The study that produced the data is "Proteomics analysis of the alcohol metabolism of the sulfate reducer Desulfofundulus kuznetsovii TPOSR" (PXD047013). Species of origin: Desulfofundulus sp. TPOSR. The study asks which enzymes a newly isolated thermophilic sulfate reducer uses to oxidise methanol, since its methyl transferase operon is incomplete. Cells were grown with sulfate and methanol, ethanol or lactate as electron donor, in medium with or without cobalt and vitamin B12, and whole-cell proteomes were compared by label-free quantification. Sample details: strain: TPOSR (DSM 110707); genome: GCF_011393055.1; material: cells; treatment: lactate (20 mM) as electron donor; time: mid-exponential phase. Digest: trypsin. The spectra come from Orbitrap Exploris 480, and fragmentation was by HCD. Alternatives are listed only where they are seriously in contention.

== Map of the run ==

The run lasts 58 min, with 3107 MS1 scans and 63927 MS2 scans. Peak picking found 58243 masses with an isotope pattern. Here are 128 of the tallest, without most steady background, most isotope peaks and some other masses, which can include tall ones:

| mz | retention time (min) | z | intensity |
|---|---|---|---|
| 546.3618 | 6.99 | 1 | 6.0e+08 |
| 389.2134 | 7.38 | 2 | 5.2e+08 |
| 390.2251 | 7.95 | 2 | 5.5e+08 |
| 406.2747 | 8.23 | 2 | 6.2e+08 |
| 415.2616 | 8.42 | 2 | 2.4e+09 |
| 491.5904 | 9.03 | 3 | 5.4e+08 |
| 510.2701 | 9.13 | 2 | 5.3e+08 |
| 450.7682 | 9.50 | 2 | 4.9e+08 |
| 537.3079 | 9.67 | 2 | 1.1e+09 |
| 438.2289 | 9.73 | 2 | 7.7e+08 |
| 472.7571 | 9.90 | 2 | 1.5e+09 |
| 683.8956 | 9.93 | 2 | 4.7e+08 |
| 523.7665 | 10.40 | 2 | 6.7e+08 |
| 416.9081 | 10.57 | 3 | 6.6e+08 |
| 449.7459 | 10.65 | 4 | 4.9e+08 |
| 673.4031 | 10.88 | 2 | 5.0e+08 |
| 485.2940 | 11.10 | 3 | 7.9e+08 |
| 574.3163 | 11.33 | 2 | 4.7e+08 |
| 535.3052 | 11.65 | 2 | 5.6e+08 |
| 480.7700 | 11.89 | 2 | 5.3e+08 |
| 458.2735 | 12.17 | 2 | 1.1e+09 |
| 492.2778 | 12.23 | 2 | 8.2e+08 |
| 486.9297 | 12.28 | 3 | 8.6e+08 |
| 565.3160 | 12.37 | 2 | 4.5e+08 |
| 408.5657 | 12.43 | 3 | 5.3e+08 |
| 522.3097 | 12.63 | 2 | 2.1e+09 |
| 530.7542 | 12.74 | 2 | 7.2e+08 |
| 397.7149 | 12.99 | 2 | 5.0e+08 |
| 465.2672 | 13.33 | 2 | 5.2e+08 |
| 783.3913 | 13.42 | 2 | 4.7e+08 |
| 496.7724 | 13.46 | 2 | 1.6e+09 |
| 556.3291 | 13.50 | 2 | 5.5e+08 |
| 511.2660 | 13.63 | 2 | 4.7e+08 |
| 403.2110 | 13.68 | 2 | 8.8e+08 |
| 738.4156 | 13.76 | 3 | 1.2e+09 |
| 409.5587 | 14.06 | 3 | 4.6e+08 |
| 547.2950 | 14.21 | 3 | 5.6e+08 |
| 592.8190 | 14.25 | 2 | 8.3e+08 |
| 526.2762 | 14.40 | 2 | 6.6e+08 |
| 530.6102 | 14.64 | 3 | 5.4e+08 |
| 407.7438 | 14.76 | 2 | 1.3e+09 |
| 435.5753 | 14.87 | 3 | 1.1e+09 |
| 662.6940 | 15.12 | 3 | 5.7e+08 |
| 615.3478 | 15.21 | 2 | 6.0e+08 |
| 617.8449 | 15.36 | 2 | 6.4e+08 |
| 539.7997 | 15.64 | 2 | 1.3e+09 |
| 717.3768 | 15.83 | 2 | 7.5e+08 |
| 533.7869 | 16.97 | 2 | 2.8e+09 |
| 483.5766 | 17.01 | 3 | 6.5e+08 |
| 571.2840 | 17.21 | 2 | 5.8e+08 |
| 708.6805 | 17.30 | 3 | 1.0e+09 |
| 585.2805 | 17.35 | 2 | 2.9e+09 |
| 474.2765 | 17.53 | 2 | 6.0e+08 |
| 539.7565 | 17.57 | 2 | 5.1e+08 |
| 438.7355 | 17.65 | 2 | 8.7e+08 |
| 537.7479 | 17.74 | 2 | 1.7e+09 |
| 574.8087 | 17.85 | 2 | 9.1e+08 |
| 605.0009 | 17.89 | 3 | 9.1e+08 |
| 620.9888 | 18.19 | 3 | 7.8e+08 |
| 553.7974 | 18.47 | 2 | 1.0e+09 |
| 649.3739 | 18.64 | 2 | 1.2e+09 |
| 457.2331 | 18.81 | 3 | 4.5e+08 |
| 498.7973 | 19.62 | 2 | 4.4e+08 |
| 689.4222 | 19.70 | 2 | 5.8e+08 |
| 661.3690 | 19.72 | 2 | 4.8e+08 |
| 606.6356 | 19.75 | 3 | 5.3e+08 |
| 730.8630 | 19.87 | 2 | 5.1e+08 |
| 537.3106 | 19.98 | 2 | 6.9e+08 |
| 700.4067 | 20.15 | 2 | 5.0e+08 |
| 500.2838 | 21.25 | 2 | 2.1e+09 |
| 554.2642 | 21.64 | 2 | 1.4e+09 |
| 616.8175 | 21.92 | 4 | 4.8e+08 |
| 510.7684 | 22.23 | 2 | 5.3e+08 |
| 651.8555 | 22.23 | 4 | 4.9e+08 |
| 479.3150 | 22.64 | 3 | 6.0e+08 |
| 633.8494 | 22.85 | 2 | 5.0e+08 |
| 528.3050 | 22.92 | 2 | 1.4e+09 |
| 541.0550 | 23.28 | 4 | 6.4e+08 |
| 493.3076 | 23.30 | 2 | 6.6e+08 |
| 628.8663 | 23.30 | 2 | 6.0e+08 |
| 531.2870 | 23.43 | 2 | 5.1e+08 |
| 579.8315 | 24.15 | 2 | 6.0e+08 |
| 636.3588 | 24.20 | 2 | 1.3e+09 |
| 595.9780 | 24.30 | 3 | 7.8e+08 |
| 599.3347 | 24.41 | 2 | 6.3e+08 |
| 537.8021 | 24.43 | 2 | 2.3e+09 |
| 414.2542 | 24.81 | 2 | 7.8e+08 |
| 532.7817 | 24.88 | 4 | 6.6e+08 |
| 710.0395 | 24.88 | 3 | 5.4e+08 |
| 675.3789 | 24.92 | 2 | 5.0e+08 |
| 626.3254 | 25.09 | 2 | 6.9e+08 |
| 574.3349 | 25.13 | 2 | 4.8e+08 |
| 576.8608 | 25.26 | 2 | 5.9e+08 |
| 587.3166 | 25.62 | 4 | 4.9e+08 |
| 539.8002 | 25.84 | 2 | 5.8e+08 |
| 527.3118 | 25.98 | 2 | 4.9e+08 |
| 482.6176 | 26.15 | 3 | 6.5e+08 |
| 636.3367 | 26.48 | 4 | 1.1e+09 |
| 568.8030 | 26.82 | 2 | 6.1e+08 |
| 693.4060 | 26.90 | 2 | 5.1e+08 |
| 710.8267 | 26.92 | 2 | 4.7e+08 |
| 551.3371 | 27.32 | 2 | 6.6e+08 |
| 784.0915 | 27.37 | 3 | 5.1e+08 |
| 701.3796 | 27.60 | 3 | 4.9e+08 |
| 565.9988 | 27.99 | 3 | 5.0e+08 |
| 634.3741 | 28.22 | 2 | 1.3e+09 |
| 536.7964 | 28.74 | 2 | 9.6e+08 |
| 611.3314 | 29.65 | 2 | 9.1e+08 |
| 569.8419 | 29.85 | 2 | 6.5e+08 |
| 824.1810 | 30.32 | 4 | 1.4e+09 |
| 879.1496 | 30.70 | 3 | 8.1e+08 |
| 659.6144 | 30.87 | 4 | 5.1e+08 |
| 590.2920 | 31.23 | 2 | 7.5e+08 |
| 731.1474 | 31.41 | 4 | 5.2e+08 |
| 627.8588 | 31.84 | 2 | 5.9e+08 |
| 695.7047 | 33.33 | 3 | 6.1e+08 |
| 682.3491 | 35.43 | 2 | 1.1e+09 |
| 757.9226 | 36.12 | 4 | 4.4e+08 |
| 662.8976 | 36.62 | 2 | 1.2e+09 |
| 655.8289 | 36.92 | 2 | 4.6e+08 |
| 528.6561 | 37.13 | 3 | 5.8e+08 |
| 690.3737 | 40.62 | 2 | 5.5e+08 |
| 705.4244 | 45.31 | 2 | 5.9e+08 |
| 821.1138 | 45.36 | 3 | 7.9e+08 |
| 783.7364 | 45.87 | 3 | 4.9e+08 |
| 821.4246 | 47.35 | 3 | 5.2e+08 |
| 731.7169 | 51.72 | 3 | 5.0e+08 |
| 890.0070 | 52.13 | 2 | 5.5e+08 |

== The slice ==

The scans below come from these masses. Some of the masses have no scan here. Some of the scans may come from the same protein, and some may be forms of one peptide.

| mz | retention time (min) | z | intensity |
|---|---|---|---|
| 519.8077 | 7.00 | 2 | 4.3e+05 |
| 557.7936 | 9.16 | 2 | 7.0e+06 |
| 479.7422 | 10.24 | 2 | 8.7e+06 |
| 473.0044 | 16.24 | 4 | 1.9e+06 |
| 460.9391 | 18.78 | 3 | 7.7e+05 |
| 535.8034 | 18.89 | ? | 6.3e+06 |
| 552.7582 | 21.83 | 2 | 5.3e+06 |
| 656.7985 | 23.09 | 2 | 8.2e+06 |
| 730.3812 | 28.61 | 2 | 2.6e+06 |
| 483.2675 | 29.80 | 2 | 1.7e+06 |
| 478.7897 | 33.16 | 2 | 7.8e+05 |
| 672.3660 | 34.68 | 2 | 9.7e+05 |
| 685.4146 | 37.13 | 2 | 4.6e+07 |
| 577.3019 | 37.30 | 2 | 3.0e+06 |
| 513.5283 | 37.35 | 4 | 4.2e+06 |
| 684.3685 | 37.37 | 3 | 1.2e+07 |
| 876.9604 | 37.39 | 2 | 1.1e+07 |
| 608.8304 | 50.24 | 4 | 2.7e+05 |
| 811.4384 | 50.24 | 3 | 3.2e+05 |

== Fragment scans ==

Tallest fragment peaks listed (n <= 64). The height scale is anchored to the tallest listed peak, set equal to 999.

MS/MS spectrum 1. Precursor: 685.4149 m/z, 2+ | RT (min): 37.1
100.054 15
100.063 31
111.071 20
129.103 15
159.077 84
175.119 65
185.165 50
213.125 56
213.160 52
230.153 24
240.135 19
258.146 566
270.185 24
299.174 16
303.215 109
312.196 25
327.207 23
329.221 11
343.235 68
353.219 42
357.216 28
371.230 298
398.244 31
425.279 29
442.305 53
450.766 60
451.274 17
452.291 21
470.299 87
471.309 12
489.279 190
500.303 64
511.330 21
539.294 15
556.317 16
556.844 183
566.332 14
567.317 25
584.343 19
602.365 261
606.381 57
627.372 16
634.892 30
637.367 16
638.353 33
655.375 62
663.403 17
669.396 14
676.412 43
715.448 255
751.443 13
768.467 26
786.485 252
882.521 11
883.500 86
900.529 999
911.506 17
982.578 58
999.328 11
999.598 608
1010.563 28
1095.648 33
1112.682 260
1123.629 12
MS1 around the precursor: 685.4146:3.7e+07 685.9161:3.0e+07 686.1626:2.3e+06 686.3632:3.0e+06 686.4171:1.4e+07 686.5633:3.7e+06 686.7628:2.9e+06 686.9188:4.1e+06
Rank 1: SGILNK[+42.0106]GGVIGGKK
Posterior probability: 0.60
Protein: site-specific DNA-methyltransferase (adenine-specific) (SAMN02745219_03027, A0A1M6L169, Desulfofundulus thermosubterraneus), if the peptide is right
Matched peaks:
y1-H2O+ 129.103
int. VI-CO 185.165
int. VI 213.160
a3+ 230.153
b3-H2O+ 240.135
b3+ 258.146
int. GVI 270.185
int. GGVI 327.207
a4+ 343.235
b4-H2O+ 353.219
b4+ 371.230
int. LNK[+42.0106] 398.244
y10++ 500.303
y11++ 556.844
b6-H2O+ 637.367
b6-NH3+ 638.353
b6+ 655.375
precursor-H2O++ 676.412
y8+ 715.448
y10-NH3+ 982.578
y10+ 999.598
y11-NH3+ 1095.648
y11+ 1112.682

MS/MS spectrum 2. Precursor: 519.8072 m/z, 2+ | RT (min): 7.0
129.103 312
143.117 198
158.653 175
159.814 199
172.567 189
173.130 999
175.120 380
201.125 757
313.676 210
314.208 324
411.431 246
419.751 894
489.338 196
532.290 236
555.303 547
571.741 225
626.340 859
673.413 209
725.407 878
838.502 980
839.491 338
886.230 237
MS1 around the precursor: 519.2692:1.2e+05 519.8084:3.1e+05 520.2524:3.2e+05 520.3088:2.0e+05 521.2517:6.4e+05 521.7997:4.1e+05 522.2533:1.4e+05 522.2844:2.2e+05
Rank 1: TVIVAHKDR
Posterior probability: 0.99
Protein: DNA binding domain-containing protein, excisionase family (SAMN02745219_01704, A0A1M6GEJ8, Desulfofundulus thermosubterraneus)
Matched peaks:
a2+ 173.130
y1+ 175.120
b2+ 201.125
y5++ 313.676
b3+ 314.208
y7++ 419.751
y4+ 555.303
y5+ 626.340
y6+ 725.407
y7+ 838.502

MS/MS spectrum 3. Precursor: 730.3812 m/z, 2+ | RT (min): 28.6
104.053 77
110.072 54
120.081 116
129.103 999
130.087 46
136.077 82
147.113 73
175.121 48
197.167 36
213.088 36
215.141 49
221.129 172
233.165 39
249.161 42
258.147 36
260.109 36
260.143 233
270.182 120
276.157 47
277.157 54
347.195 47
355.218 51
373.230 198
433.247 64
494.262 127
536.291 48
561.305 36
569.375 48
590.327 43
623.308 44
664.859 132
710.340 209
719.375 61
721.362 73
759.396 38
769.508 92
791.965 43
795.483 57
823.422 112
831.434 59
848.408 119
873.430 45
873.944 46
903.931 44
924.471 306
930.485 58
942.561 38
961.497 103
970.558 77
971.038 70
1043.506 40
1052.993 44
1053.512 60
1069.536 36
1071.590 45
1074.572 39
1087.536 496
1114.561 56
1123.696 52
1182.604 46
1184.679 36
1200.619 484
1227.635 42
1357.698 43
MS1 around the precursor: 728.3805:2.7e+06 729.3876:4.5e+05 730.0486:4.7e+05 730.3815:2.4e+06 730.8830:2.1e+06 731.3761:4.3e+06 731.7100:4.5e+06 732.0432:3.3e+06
Rank 1: MKLYTISEFAEK
Posterior probability: 0.99
Protein: DNA binding domain-containing protein, excisionase family (SAMN02745219_01704, A0A1M6GEJ8, Desulfofundulus thermosubterraneus)
Matched peaks:
immonium M 104.053
immonium F 120.081
y1-H2O+ 129.103
y1-NH3+ 130.087
immonium Y 136.077
y1+ 147.113
int. TI 215.141
int. LY-CO 249.161
y2-H2O+ 258.147
b2+ 260.143
y2+ 276.157
int. LY 277.157
y3+ 347.195
b3-H2O+ 355.218
b3+ 373.230
y4+ 494.262
b4+ 536.291
y5+ 623.308
y11++ 664.859
y6+ 710.340
y7+ 823.422
y8+ 924.471
y9-H2O+ 1069.536
y9+ 1087.536
y10-H2O+ 1182.604
y10+ 1200.619

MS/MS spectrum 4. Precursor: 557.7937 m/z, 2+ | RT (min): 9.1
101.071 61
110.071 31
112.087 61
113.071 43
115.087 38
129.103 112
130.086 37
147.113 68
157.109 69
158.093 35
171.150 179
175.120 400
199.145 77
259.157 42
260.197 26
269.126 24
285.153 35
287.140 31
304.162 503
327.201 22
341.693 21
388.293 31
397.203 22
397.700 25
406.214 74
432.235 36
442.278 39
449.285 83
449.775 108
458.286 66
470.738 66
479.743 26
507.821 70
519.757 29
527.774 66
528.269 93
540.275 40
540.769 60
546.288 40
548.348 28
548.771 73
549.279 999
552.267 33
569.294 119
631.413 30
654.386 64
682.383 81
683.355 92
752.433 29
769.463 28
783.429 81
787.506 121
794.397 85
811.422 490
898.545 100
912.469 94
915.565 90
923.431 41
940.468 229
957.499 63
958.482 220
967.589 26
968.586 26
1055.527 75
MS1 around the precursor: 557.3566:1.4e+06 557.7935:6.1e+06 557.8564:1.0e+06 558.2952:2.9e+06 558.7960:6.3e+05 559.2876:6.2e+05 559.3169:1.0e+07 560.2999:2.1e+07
Rank 1: RFQHIEER
Posterior probability: 0.99
Protein: Tetrapyrrole methylase family protein / MazG family protein (SAMN02745219_01012, A0A1M6DV47, Desulfofundulus thermosubterraneus)
Matched peaks:
immonium Q 101.071
immonium H 110.071
immonium R-NH3 112.087
y1-H2O+ 157.109
y1-NH3+ 158.093
y1+ 175.120
b4++ 285.153
y2-NH3+ 287.140
y2+ 304.162
b5++ 341.693
b6-H2O++ 397.203
b6-NH3++ 397.700
b6++ 406.214
b3+ 432.235
b7++ 470.738
y7++ 479.743
y4-H2O+ 528.269
y4+ 546.288
precursor-NH3++ 549.279
b4-NH3+ 552.267
b4+ 569.294
a5+ 654.386
b5+ 682.383
y5+ 683.355
a6+ 783.429
b6-NH3+ 794.397
b6+ 811.422
a7+ 912.469
b7-NH3+ 923.431
b7+ 940.468
y7+ 958.482
Likely interfering peptide: VVQGVKDKLK (2+, m/z 557.36): y1+ 147.113, b2+ 199.145, y2+ 260.197, b3+ 327.201, y3+ 388.293, y5+ 631.413, y7+ 787.506, y8+ 915.565

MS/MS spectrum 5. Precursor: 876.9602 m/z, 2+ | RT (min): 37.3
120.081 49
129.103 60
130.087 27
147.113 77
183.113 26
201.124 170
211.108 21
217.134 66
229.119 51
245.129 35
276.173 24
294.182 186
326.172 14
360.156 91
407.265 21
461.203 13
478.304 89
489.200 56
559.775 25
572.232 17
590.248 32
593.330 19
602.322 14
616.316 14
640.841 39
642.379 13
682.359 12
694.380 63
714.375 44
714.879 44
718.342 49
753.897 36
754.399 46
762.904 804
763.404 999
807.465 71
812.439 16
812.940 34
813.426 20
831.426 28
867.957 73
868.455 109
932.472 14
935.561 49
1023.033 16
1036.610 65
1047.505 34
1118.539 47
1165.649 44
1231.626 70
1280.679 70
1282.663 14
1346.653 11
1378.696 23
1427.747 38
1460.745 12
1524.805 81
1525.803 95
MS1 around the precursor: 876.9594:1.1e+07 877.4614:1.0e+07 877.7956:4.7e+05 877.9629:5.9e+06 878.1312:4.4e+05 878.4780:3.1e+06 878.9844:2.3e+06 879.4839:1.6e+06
Rank 1: EVPFDETKITDAIFK
Posterior probability: 0.99
Protein: Ribonucleoside-triphosphate reductase class III catalytic subunit (SAMN02745219_00654, A0A1M6CET6, Desulfofundulus thermosubterraneus)
Matched peaks:
immonium F 120.081
y1-H2O+ 129.103
y1-NH3+ 130.087
y1+ 147.113
a2+ 201.124
b2-H2O+ 211.108
int. PF-CO 217.134
b2+ 229.119
int. PF 245.129
y2-H2O+ 276.173
y2+ 294.182
b3+ 326.172
int. PFD 360.156
y3+ 407.265
y4+ 478.304
int. PFDE 489.200
int. PFDET 590.248
y5+ 593.330
y11++ 640.841
y6+ 694.380
y12++ 714.375
y12++ isotope 714.879
int. PFDETK 718.342
y13-H2O++ 753.897
y13-H2O++ isotope 754.399
y13++ 762.904
y13++ isotope 763.404
y7+ 807.465
y14++ 812.439
precursor-H2O++ 867.957
precursor-H2O++ isotope 868.455
y8+ 935.561
y9+ 1036.610
y10+ 1165.649
y11+ 1280.679
b12+ 1346.653
y12+ 1427.747
y13+ 1524.805
y13+ isotope 1525.803

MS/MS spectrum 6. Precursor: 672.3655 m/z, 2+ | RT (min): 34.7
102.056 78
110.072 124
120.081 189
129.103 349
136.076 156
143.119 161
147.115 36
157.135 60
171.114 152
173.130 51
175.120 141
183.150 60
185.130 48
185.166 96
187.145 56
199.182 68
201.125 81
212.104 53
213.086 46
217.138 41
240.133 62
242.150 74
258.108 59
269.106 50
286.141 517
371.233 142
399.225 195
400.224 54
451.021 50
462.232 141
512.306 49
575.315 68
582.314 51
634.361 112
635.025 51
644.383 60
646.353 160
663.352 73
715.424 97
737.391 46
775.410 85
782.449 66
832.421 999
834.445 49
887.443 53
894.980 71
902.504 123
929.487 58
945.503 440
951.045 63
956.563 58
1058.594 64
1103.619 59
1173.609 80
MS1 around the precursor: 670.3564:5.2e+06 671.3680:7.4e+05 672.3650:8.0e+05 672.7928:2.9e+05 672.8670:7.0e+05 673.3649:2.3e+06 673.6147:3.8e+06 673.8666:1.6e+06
Rank 1: none found

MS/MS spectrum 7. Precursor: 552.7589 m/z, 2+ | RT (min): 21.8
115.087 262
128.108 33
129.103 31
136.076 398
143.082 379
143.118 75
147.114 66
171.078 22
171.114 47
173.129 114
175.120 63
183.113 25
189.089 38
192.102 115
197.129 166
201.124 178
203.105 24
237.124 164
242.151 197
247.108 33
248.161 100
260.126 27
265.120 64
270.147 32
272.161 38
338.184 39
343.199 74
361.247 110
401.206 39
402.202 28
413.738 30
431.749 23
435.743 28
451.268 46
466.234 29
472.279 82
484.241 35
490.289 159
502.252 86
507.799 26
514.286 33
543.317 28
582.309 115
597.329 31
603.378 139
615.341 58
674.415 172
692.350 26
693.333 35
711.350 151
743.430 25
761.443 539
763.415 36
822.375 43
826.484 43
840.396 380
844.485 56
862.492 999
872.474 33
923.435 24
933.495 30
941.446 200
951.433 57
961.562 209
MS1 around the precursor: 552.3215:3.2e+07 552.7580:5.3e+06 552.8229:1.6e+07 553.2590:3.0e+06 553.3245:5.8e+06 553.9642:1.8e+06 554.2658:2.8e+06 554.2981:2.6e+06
Rank 1: YTEEMLYR
Posterior probability: 0.99
Protein: DNA binding domain-containing protein, excisionase family (SAMN02745219_01704, A0A1M6GEJ8, Desulfofundulus thermosubterraneus)
Matched peaks:
immonium Y 136.076
y1+ 175.120
a2+ 237.124
b2-H2O+ 247.108
b2+ 265.120
y2+ 338.184
y3+ 451.268
y4+ 582.309
y5+ 711.350
y6+ 840.396
y7-H2O+ 923.435
y7+ 941.446

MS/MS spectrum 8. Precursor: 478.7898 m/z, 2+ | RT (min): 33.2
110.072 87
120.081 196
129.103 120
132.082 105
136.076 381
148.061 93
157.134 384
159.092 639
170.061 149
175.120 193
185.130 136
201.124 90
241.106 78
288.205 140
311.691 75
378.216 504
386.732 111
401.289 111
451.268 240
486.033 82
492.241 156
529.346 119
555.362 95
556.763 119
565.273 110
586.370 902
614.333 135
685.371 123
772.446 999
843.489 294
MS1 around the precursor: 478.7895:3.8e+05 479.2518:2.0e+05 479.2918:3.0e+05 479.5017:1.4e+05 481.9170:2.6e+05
Rank 1: LAWGQILR
Posterior probability: 0.99
Protein: DUF3883 domain-containing protein (GFC01_12355, A0A6N7ISX4, Desulfofundulus thermobenzoicus)
Matched peaks:
a2+ 157.134
immonium W 159.092
y1+ 175.120
b2+ 185.130
y2+ 288.205
y6-NH3++ 378.216
y6++ 386.732
y3+ 401.289
y4+ 529.346
y5+ 586.370
y6+ 772.446
y7+ 843.489

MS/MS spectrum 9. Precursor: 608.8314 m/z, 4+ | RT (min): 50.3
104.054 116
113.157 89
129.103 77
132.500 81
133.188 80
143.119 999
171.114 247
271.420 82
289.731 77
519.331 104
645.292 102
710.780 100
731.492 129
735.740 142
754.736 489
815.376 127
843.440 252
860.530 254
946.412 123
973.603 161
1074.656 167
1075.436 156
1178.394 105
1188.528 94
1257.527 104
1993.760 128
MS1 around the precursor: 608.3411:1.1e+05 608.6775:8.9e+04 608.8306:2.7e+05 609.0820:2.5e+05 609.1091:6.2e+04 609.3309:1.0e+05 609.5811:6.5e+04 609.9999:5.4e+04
Rank 1: AVGGEDRQTAMELTIEVLKMLK
Posterior probability: 0.90
Protein: Ribonucleoside-triphosphate reductase class III catalytic subunit (SAMN02745219_00654, A0A1M6CET6, Desulfofundulus thermosubterraneus)
Matched peaks:
immonium M 104.054
y1-H2O+ 129.103
a2+ 143.119
b2+ 171.114
y4+ 519.331
y6+ 731.492
y20+++ 754.736
y7+ 860.530
y8+ 973.603
y9+ 1074.656

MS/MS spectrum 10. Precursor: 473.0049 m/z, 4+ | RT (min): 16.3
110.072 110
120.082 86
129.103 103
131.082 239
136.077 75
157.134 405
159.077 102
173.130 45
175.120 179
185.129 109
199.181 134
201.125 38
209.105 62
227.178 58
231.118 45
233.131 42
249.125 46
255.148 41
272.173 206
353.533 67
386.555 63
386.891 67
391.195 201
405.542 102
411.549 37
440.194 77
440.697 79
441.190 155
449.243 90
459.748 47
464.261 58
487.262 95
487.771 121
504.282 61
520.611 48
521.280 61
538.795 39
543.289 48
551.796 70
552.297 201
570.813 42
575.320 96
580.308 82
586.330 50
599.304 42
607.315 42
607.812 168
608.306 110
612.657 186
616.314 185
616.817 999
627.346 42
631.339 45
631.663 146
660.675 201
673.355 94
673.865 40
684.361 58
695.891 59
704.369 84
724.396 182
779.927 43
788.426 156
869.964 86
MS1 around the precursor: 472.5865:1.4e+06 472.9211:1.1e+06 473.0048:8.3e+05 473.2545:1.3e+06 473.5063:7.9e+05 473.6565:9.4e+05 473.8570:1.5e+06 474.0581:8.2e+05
Rank 1: not identified

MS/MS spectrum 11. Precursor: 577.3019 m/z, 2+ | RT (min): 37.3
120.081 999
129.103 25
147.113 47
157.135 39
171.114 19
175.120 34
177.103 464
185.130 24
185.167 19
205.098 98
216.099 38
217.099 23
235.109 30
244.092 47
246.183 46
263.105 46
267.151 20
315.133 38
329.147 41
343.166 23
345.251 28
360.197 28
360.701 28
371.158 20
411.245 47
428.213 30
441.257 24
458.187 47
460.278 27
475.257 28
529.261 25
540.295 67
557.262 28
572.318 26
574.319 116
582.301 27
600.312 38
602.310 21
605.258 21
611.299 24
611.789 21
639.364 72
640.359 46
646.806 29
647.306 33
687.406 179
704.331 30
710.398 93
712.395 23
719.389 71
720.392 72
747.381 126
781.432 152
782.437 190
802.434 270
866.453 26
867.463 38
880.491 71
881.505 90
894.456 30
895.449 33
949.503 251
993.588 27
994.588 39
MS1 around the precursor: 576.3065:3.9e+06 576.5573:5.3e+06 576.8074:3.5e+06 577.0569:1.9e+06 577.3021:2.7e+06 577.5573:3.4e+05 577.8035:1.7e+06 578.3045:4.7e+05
Rank 1: GFFDINDVVK
Posterior probability: 0.99
Protein: Tetrapyrrole methylase family protein / MazG family protein (SAMN02745219_01012, A0A1M6DV47, Desulfofundulus thermosubterraneus)
Matched peaks:
immonium F 120.081
y1-H2O+ 129.103
y1+ 147.113
a2+ 177.103
b2+ 205.098
int. FD-CO 235.109
y2+ 246.183
int. FD 263.105
int. NDV 329.147
y3+ 345.251
int. NDVV 428.213
int. DIND 458.187
y4+ 460.278
y8++ 475.257
y5+ 574.319
y6+ 687.406
y7+ 802.434
y8+ 949.503
Likely interfering peptide: AIRDGSFFTNEALVAAVEHVR (4+, m/z 576.31): y1+ 175.120, b2+ 185.130, y3+ 411.245, b6+ 600.312, y5+ 639.364, y6+ 710.398, b7+ 747.381, y7+ 781.432, b8+ 894.456, y9+ 993.588

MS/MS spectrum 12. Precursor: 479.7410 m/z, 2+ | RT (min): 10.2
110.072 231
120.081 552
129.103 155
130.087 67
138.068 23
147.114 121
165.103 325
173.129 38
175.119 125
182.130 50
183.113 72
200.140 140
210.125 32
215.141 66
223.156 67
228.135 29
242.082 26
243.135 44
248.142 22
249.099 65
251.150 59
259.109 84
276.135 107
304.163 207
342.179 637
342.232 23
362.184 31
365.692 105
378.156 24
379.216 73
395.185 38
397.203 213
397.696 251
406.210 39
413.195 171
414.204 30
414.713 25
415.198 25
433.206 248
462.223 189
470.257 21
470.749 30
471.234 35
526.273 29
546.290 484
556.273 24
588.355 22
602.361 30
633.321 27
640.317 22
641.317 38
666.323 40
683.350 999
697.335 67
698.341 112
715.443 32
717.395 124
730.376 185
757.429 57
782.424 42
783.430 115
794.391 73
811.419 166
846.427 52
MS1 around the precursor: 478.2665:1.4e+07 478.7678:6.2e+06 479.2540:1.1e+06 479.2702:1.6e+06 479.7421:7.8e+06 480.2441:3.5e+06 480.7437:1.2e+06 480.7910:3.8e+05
Against scan 4, this peptide measures about 156.11 Da lighter. The peaks in common include that scan's y1+, y2+, y4+ and y5+. Shifted by that mass: scan 4's b3+ to 276.135 (b2+ here), b4+ to 413.195 (b3+ here).
Rank 1: FQHIEER
Posterior probability: 0.99
Protein: Tetrapyrrole methylase family protein / MazG family protein (SAMN02745219_01012, A0A1M6DV47, Desulfofundulus thermosubterraneus)
Matched peaks:
immonium H 110.072
immonium F 120.081
y1+ 175.119
int. IE-CO 215.141
int. HI-CO 223.156
int. IE 243.135
a2+ 248.142
int. HI 251.150
b2-NH3+ 259.109
b2+ 276.135
y2+ 304.163
y5++ 342.179
b3-H2O+ 395.185
y6-H2O++ 397.203
y6-NH3++ 397.696
y6++ 406.210
b3+ 413.195
y3-H2O+ 415.198
y3+ 433.206
precursor-NH3++ 471.234
y4+ 546.290
y5-NH3+ 666.323
y5+ 683.350

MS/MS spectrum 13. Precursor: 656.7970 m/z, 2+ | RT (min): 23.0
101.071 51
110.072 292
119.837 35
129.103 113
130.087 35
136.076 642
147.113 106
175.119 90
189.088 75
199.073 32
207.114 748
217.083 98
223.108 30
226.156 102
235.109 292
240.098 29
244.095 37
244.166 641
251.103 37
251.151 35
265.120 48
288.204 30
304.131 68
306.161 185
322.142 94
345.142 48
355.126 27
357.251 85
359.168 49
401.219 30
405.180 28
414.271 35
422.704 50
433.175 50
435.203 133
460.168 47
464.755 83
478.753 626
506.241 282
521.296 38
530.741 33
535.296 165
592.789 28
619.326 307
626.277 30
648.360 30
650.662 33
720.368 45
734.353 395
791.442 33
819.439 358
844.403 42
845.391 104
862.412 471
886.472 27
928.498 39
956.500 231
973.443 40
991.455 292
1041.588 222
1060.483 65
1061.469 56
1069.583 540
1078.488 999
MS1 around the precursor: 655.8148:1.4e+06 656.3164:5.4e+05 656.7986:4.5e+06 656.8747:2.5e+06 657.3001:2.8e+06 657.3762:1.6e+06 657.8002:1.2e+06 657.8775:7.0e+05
Rank 1: AYSEQDLAEMR
Posterior probability: 0.99
Protein: Predicted nucleotidyltransferase (SAMN02745219_02082, A0A1M6HQJ9, Desulfofundulus thermosubterraneus)
Matched peaks:
immonium Q 101.071
immonium Y 136.076
y1+ 175.119
int. SE-CO 189.088
int. SE-H2O 199.073
a2+ 207.114
int. SE 217.083
int. YS-CO 223.108
b2+ 235.109
int. QD 244.095
int. YS 251.103
b3-H2O+ 304.131
y2+ 306.161
b3+ 322.142
int. SEQ 345.142
y6-NH3++ 359.168
y7-H2O++ 422.704
b4-H2O+ 433.175
y3+ 435.203
int. SEQD 460.168
y4+ 506.241
y9-H2O++ 530.741
y5+ 619.326
y6+ 734.353
y7-H2O+ 844.403
y7-NH3+ 845.391
y7+ 862.412
y8-H2O+ 973.443
y8+ 991.455
y9-H2O+ 1060.483
y9-NH3+ 1061.469
y9+ 1078.488
Likely interfering peptide: RSDFITVHLPK (2+, m/z 656.87): y1+ 147.113, y2+ 244.166, y3+ 357.251, b6+ 720.368, b7+ 819.439, b8+ 956.500, b9+ 1069.583

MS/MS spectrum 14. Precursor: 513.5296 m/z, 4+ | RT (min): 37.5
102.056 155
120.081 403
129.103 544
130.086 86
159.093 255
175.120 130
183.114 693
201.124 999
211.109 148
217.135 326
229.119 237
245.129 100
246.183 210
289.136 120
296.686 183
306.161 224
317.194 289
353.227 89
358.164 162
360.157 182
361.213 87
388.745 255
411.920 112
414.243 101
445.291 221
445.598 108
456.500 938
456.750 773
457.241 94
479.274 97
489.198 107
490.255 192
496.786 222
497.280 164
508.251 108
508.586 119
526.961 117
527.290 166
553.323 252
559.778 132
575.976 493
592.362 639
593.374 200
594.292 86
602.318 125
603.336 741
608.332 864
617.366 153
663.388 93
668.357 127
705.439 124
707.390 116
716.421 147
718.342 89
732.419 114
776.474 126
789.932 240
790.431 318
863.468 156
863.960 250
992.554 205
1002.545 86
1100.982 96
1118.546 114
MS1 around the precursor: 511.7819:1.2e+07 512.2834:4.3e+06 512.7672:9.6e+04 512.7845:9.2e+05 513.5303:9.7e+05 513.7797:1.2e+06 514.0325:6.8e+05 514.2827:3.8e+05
Compared with scan 5, this peptide measures about 298.18 Da heavier. The peaks in common include scan 5's b2+. Moved by the same mass: scan 5's y1+ to 445.291 (y4+ here), y2+ to 592.362 (y5+ here), y3+ to 705.439 (y6+ here), y4+ to 776.474 (y7+ here), y6+ to 992.554 (y9+ here).
Rank 1: EVPFDETKITDAIFKAAR
Posterior probability: 0.99
Protein: Ribonucleoside-triphosphate reductase class III catalytic subunit (SAMN02745219_00654, A0A1M6CET6, Desulfofundulus thermosubterraneus)
Matched peaks:
a1+ 102.056
immonium F 120.081
y1+ 175.120
a2+ 201.124
b2-H2O+ 211.109
int. PF-CO 217.135
b2+ 229.119
int. PF 245.129
y5++ 296.686
y3+ 317.194
y6++ 353.227
int. PFD 360.157
y7++ 388.745
y11+++ 411.920
y4+ 445.291
y12+++ 445.598
y16++++ 456.500
y16++++ isotope 456.750
int. PFDE 489.198
y9++ 496.786
y14+++ 526.961
y14+++ isotope 527.290
y10++ 553.323
y15+++ 575.976
y5+ 592.362
y16+++ 608.332
y11++ 617.366
y6+ 705.439
int. PFDETK 718.342
y13++ 732.419
y7+ 776.474
y14++ 789.932
y14++ isotope 790.431
y15++ 863.468
y9+ 992.554

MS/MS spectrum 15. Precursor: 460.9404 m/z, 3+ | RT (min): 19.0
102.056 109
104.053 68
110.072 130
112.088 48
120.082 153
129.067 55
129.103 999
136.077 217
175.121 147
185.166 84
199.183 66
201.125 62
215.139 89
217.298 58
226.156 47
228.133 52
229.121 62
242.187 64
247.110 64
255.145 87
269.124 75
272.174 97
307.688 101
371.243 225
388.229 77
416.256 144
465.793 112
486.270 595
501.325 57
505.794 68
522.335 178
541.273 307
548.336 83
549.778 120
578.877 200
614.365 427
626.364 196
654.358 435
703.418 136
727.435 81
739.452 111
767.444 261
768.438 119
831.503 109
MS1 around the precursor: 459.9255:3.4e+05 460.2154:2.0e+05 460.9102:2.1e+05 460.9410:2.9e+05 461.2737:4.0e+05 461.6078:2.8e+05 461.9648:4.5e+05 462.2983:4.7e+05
Rank 1: ERPASLLKDVPR
Posterior probability: 0.99
Protein: Tetrapyrrole methylase family protein / MazG family protein (SAMN02745219_01012, A0A1M6DV47, Desulfofundulus thermosubterraneus)
Matched peaks:
a1+ 102.056
immonium R-NH3 112.088
y1+ 175.121
int. SL 201.125
int. LK 242.187
y2-NH3+ 255.145
b2-NH3+ 269.124
y2+ 272.174
y5++ 307.688
y3+ 371.243
y4+ 486.270
b9++ 505.794
b5+ 541.273
y10++ 548.336
y5+ 614.365
a6+ 626.364
b6+ 654.358
a7+ 739.452
b7+ 767.444

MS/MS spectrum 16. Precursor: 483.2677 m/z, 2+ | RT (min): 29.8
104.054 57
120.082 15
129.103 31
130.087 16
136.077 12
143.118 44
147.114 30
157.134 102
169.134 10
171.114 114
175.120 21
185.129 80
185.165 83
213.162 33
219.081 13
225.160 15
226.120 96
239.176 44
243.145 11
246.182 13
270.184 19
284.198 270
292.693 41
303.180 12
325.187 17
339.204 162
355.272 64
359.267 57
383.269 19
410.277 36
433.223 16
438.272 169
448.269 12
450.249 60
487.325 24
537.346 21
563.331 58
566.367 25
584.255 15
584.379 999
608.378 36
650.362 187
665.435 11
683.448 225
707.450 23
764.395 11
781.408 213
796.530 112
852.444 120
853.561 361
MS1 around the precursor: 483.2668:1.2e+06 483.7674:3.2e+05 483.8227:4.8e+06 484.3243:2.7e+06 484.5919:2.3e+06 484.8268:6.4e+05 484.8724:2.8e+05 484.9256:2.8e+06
Rank 1: LAMSIFQR
Posterior probability: 0.99
Protein: DUF3883 domain-containing protein (GFC01_12355, A0A6N7ISX4, Desulfofundulus thermobenzoicus)
Matched peaks:
immonium M 104.054
immonium F 120.082
a2+ 157.134
y1+ 175.120
b2+ 185.129
y2+ 303.180
y3-NH3+ 433.223
y3+ 450.249
y4+ 563.331
y5+ 650.362
y6+ 781.408
y7+ 852.444
Likely interfering peptide: LGLVPQLVK (2+, m/z 483.82): y1+ 147.114, b2+ 171.114, y2+ 246.182, b3+ 284.198, y3+ 359.267, b4+ 383.269, y4+ 487.325, y5+ 584.379, b6+ 608.378, y6+ 683.448, y7+ 796.530, y8+ 853.561

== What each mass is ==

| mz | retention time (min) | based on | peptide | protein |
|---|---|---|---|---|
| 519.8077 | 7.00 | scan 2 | TVIVAHKDR | DNA binding domain-containing protein, excisionase family (A0A1M6GEJ8) |
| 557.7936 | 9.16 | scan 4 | RFQHIEER | Tetrapyrrole methylase family protein / MazG family protein (A0A1M6DV47) |
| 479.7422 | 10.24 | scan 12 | FQHIEER | Tetrapyrrole methylase family protein / MazG family protein (A0A1M6DV47) |
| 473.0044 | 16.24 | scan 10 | unknown | - |
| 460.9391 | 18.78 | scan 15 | ERPASLLKDVPR | Tetrapyrrole methylase family protein / MazG family protein (A0A1M6DV47) |
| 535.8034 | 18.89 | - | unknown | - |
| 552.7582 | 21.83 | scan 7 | YTEEMLYR | DNA binding domain-containing protein, excisionase family (A0A1M6GEJ8) |
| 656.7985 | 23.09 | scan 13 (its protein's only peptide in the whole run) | AYSEQDLAEMR | Predicted nucleotidyltransferase (A0A1M6HQJ9) (rests on one peptide) |
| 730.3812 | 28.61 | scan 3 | MKLYTISEFAEK | DNA binding domain-containing protein, excisionase family (A0A1M6GEJ8) |
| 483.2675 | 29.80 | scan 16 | LAMSIFQR | DUF3883 domain-containing protein (A0A6N7ISX4) |
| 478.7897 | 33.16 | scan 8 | LAWGQILR | DUF3883 domain-containing protein (A0A6N7ISX4) |
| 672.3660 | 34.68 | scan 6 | unknown | - |
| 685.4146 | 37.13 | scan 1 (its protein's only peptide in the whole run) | SGILNK[+42.0106]GGVIGGKK (uncertain) | site-specific DNA-methyltransferase (adenine-specific) (A0A1M6L169), if the peptide is right (rests on one peptide) |
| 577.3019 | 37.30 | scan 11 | GFFDINDVVK | Tetrapyrrole methylase family protein / MazG family protein (A0A1M6DV47) |
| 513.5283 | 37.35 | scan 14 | EVPFDETKITDAIFKAAR | Ribonucleoside-triphosphate reductase class III catalytic subunit (A0A1M6CET6) |
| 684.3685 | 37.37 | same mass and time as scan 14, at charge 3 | EVPFDETKITDAIFKAAR | Ribonucleoside-triphosphate reductase class III catalytic subunit (A0A1M6CET6) |
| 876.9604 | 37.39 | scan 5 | EVPFDETKITDAIFK | Ribonucleoside-triphosphate reductase class III catalytic subunit (A0A1M6CET6) |
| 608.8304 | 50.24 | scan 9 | AVGGEDRQTAMELTIEVLKMLK | Ribonucleoside-triphosphate reductase class III catalytic subunit (A0A1M6CET6) |
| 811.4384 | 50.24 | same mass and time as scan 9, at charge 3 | AVGGEDRQTAMELTIEVLKMLK | Ribonucleoside-triphosphate reductase class III catalytic subunit (A0A1M6CET6) |

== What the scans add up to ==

- Scans 2, 3 and 7: 3 peptides of DNA binding domain-containing protein, excisionase family (SAMN02745219_01704, A0A1M6GEJ8, Desulfofundulus thermosubterraneus). These scans cover residues 1-12, 41-48 and 126-134 of its 218 residues.
- Scans 4, 11, 12 and 15: 4 peptides of Tetrapyrrole methylase family protein / MazG family protein (SAMN02745219_01012, A0A1M6DV47, Desulfofundulus thermosubterraneus). These scans cover residues 307-316, 356-367 and 454-461 of its 508 residues.
- Scans 5, 9 and 14: 3 peptides of Ribonucleoside-triphosphate reductase class III catalytic subunit (SAMN02745219_00654, A0A1M6CET6, Desulfofundulus thermosubterraneus). These scans cover residues 12-51 of its 672 residues.
- Scans 8 and 16: 2 peptides of DUF3883 domain-containing protein (GFC01_12355, A0A6N7ISX4, Desulfofundulus thermobenzoicus). These scans cover residues 50-57 and 420-427 of its 1207 residues.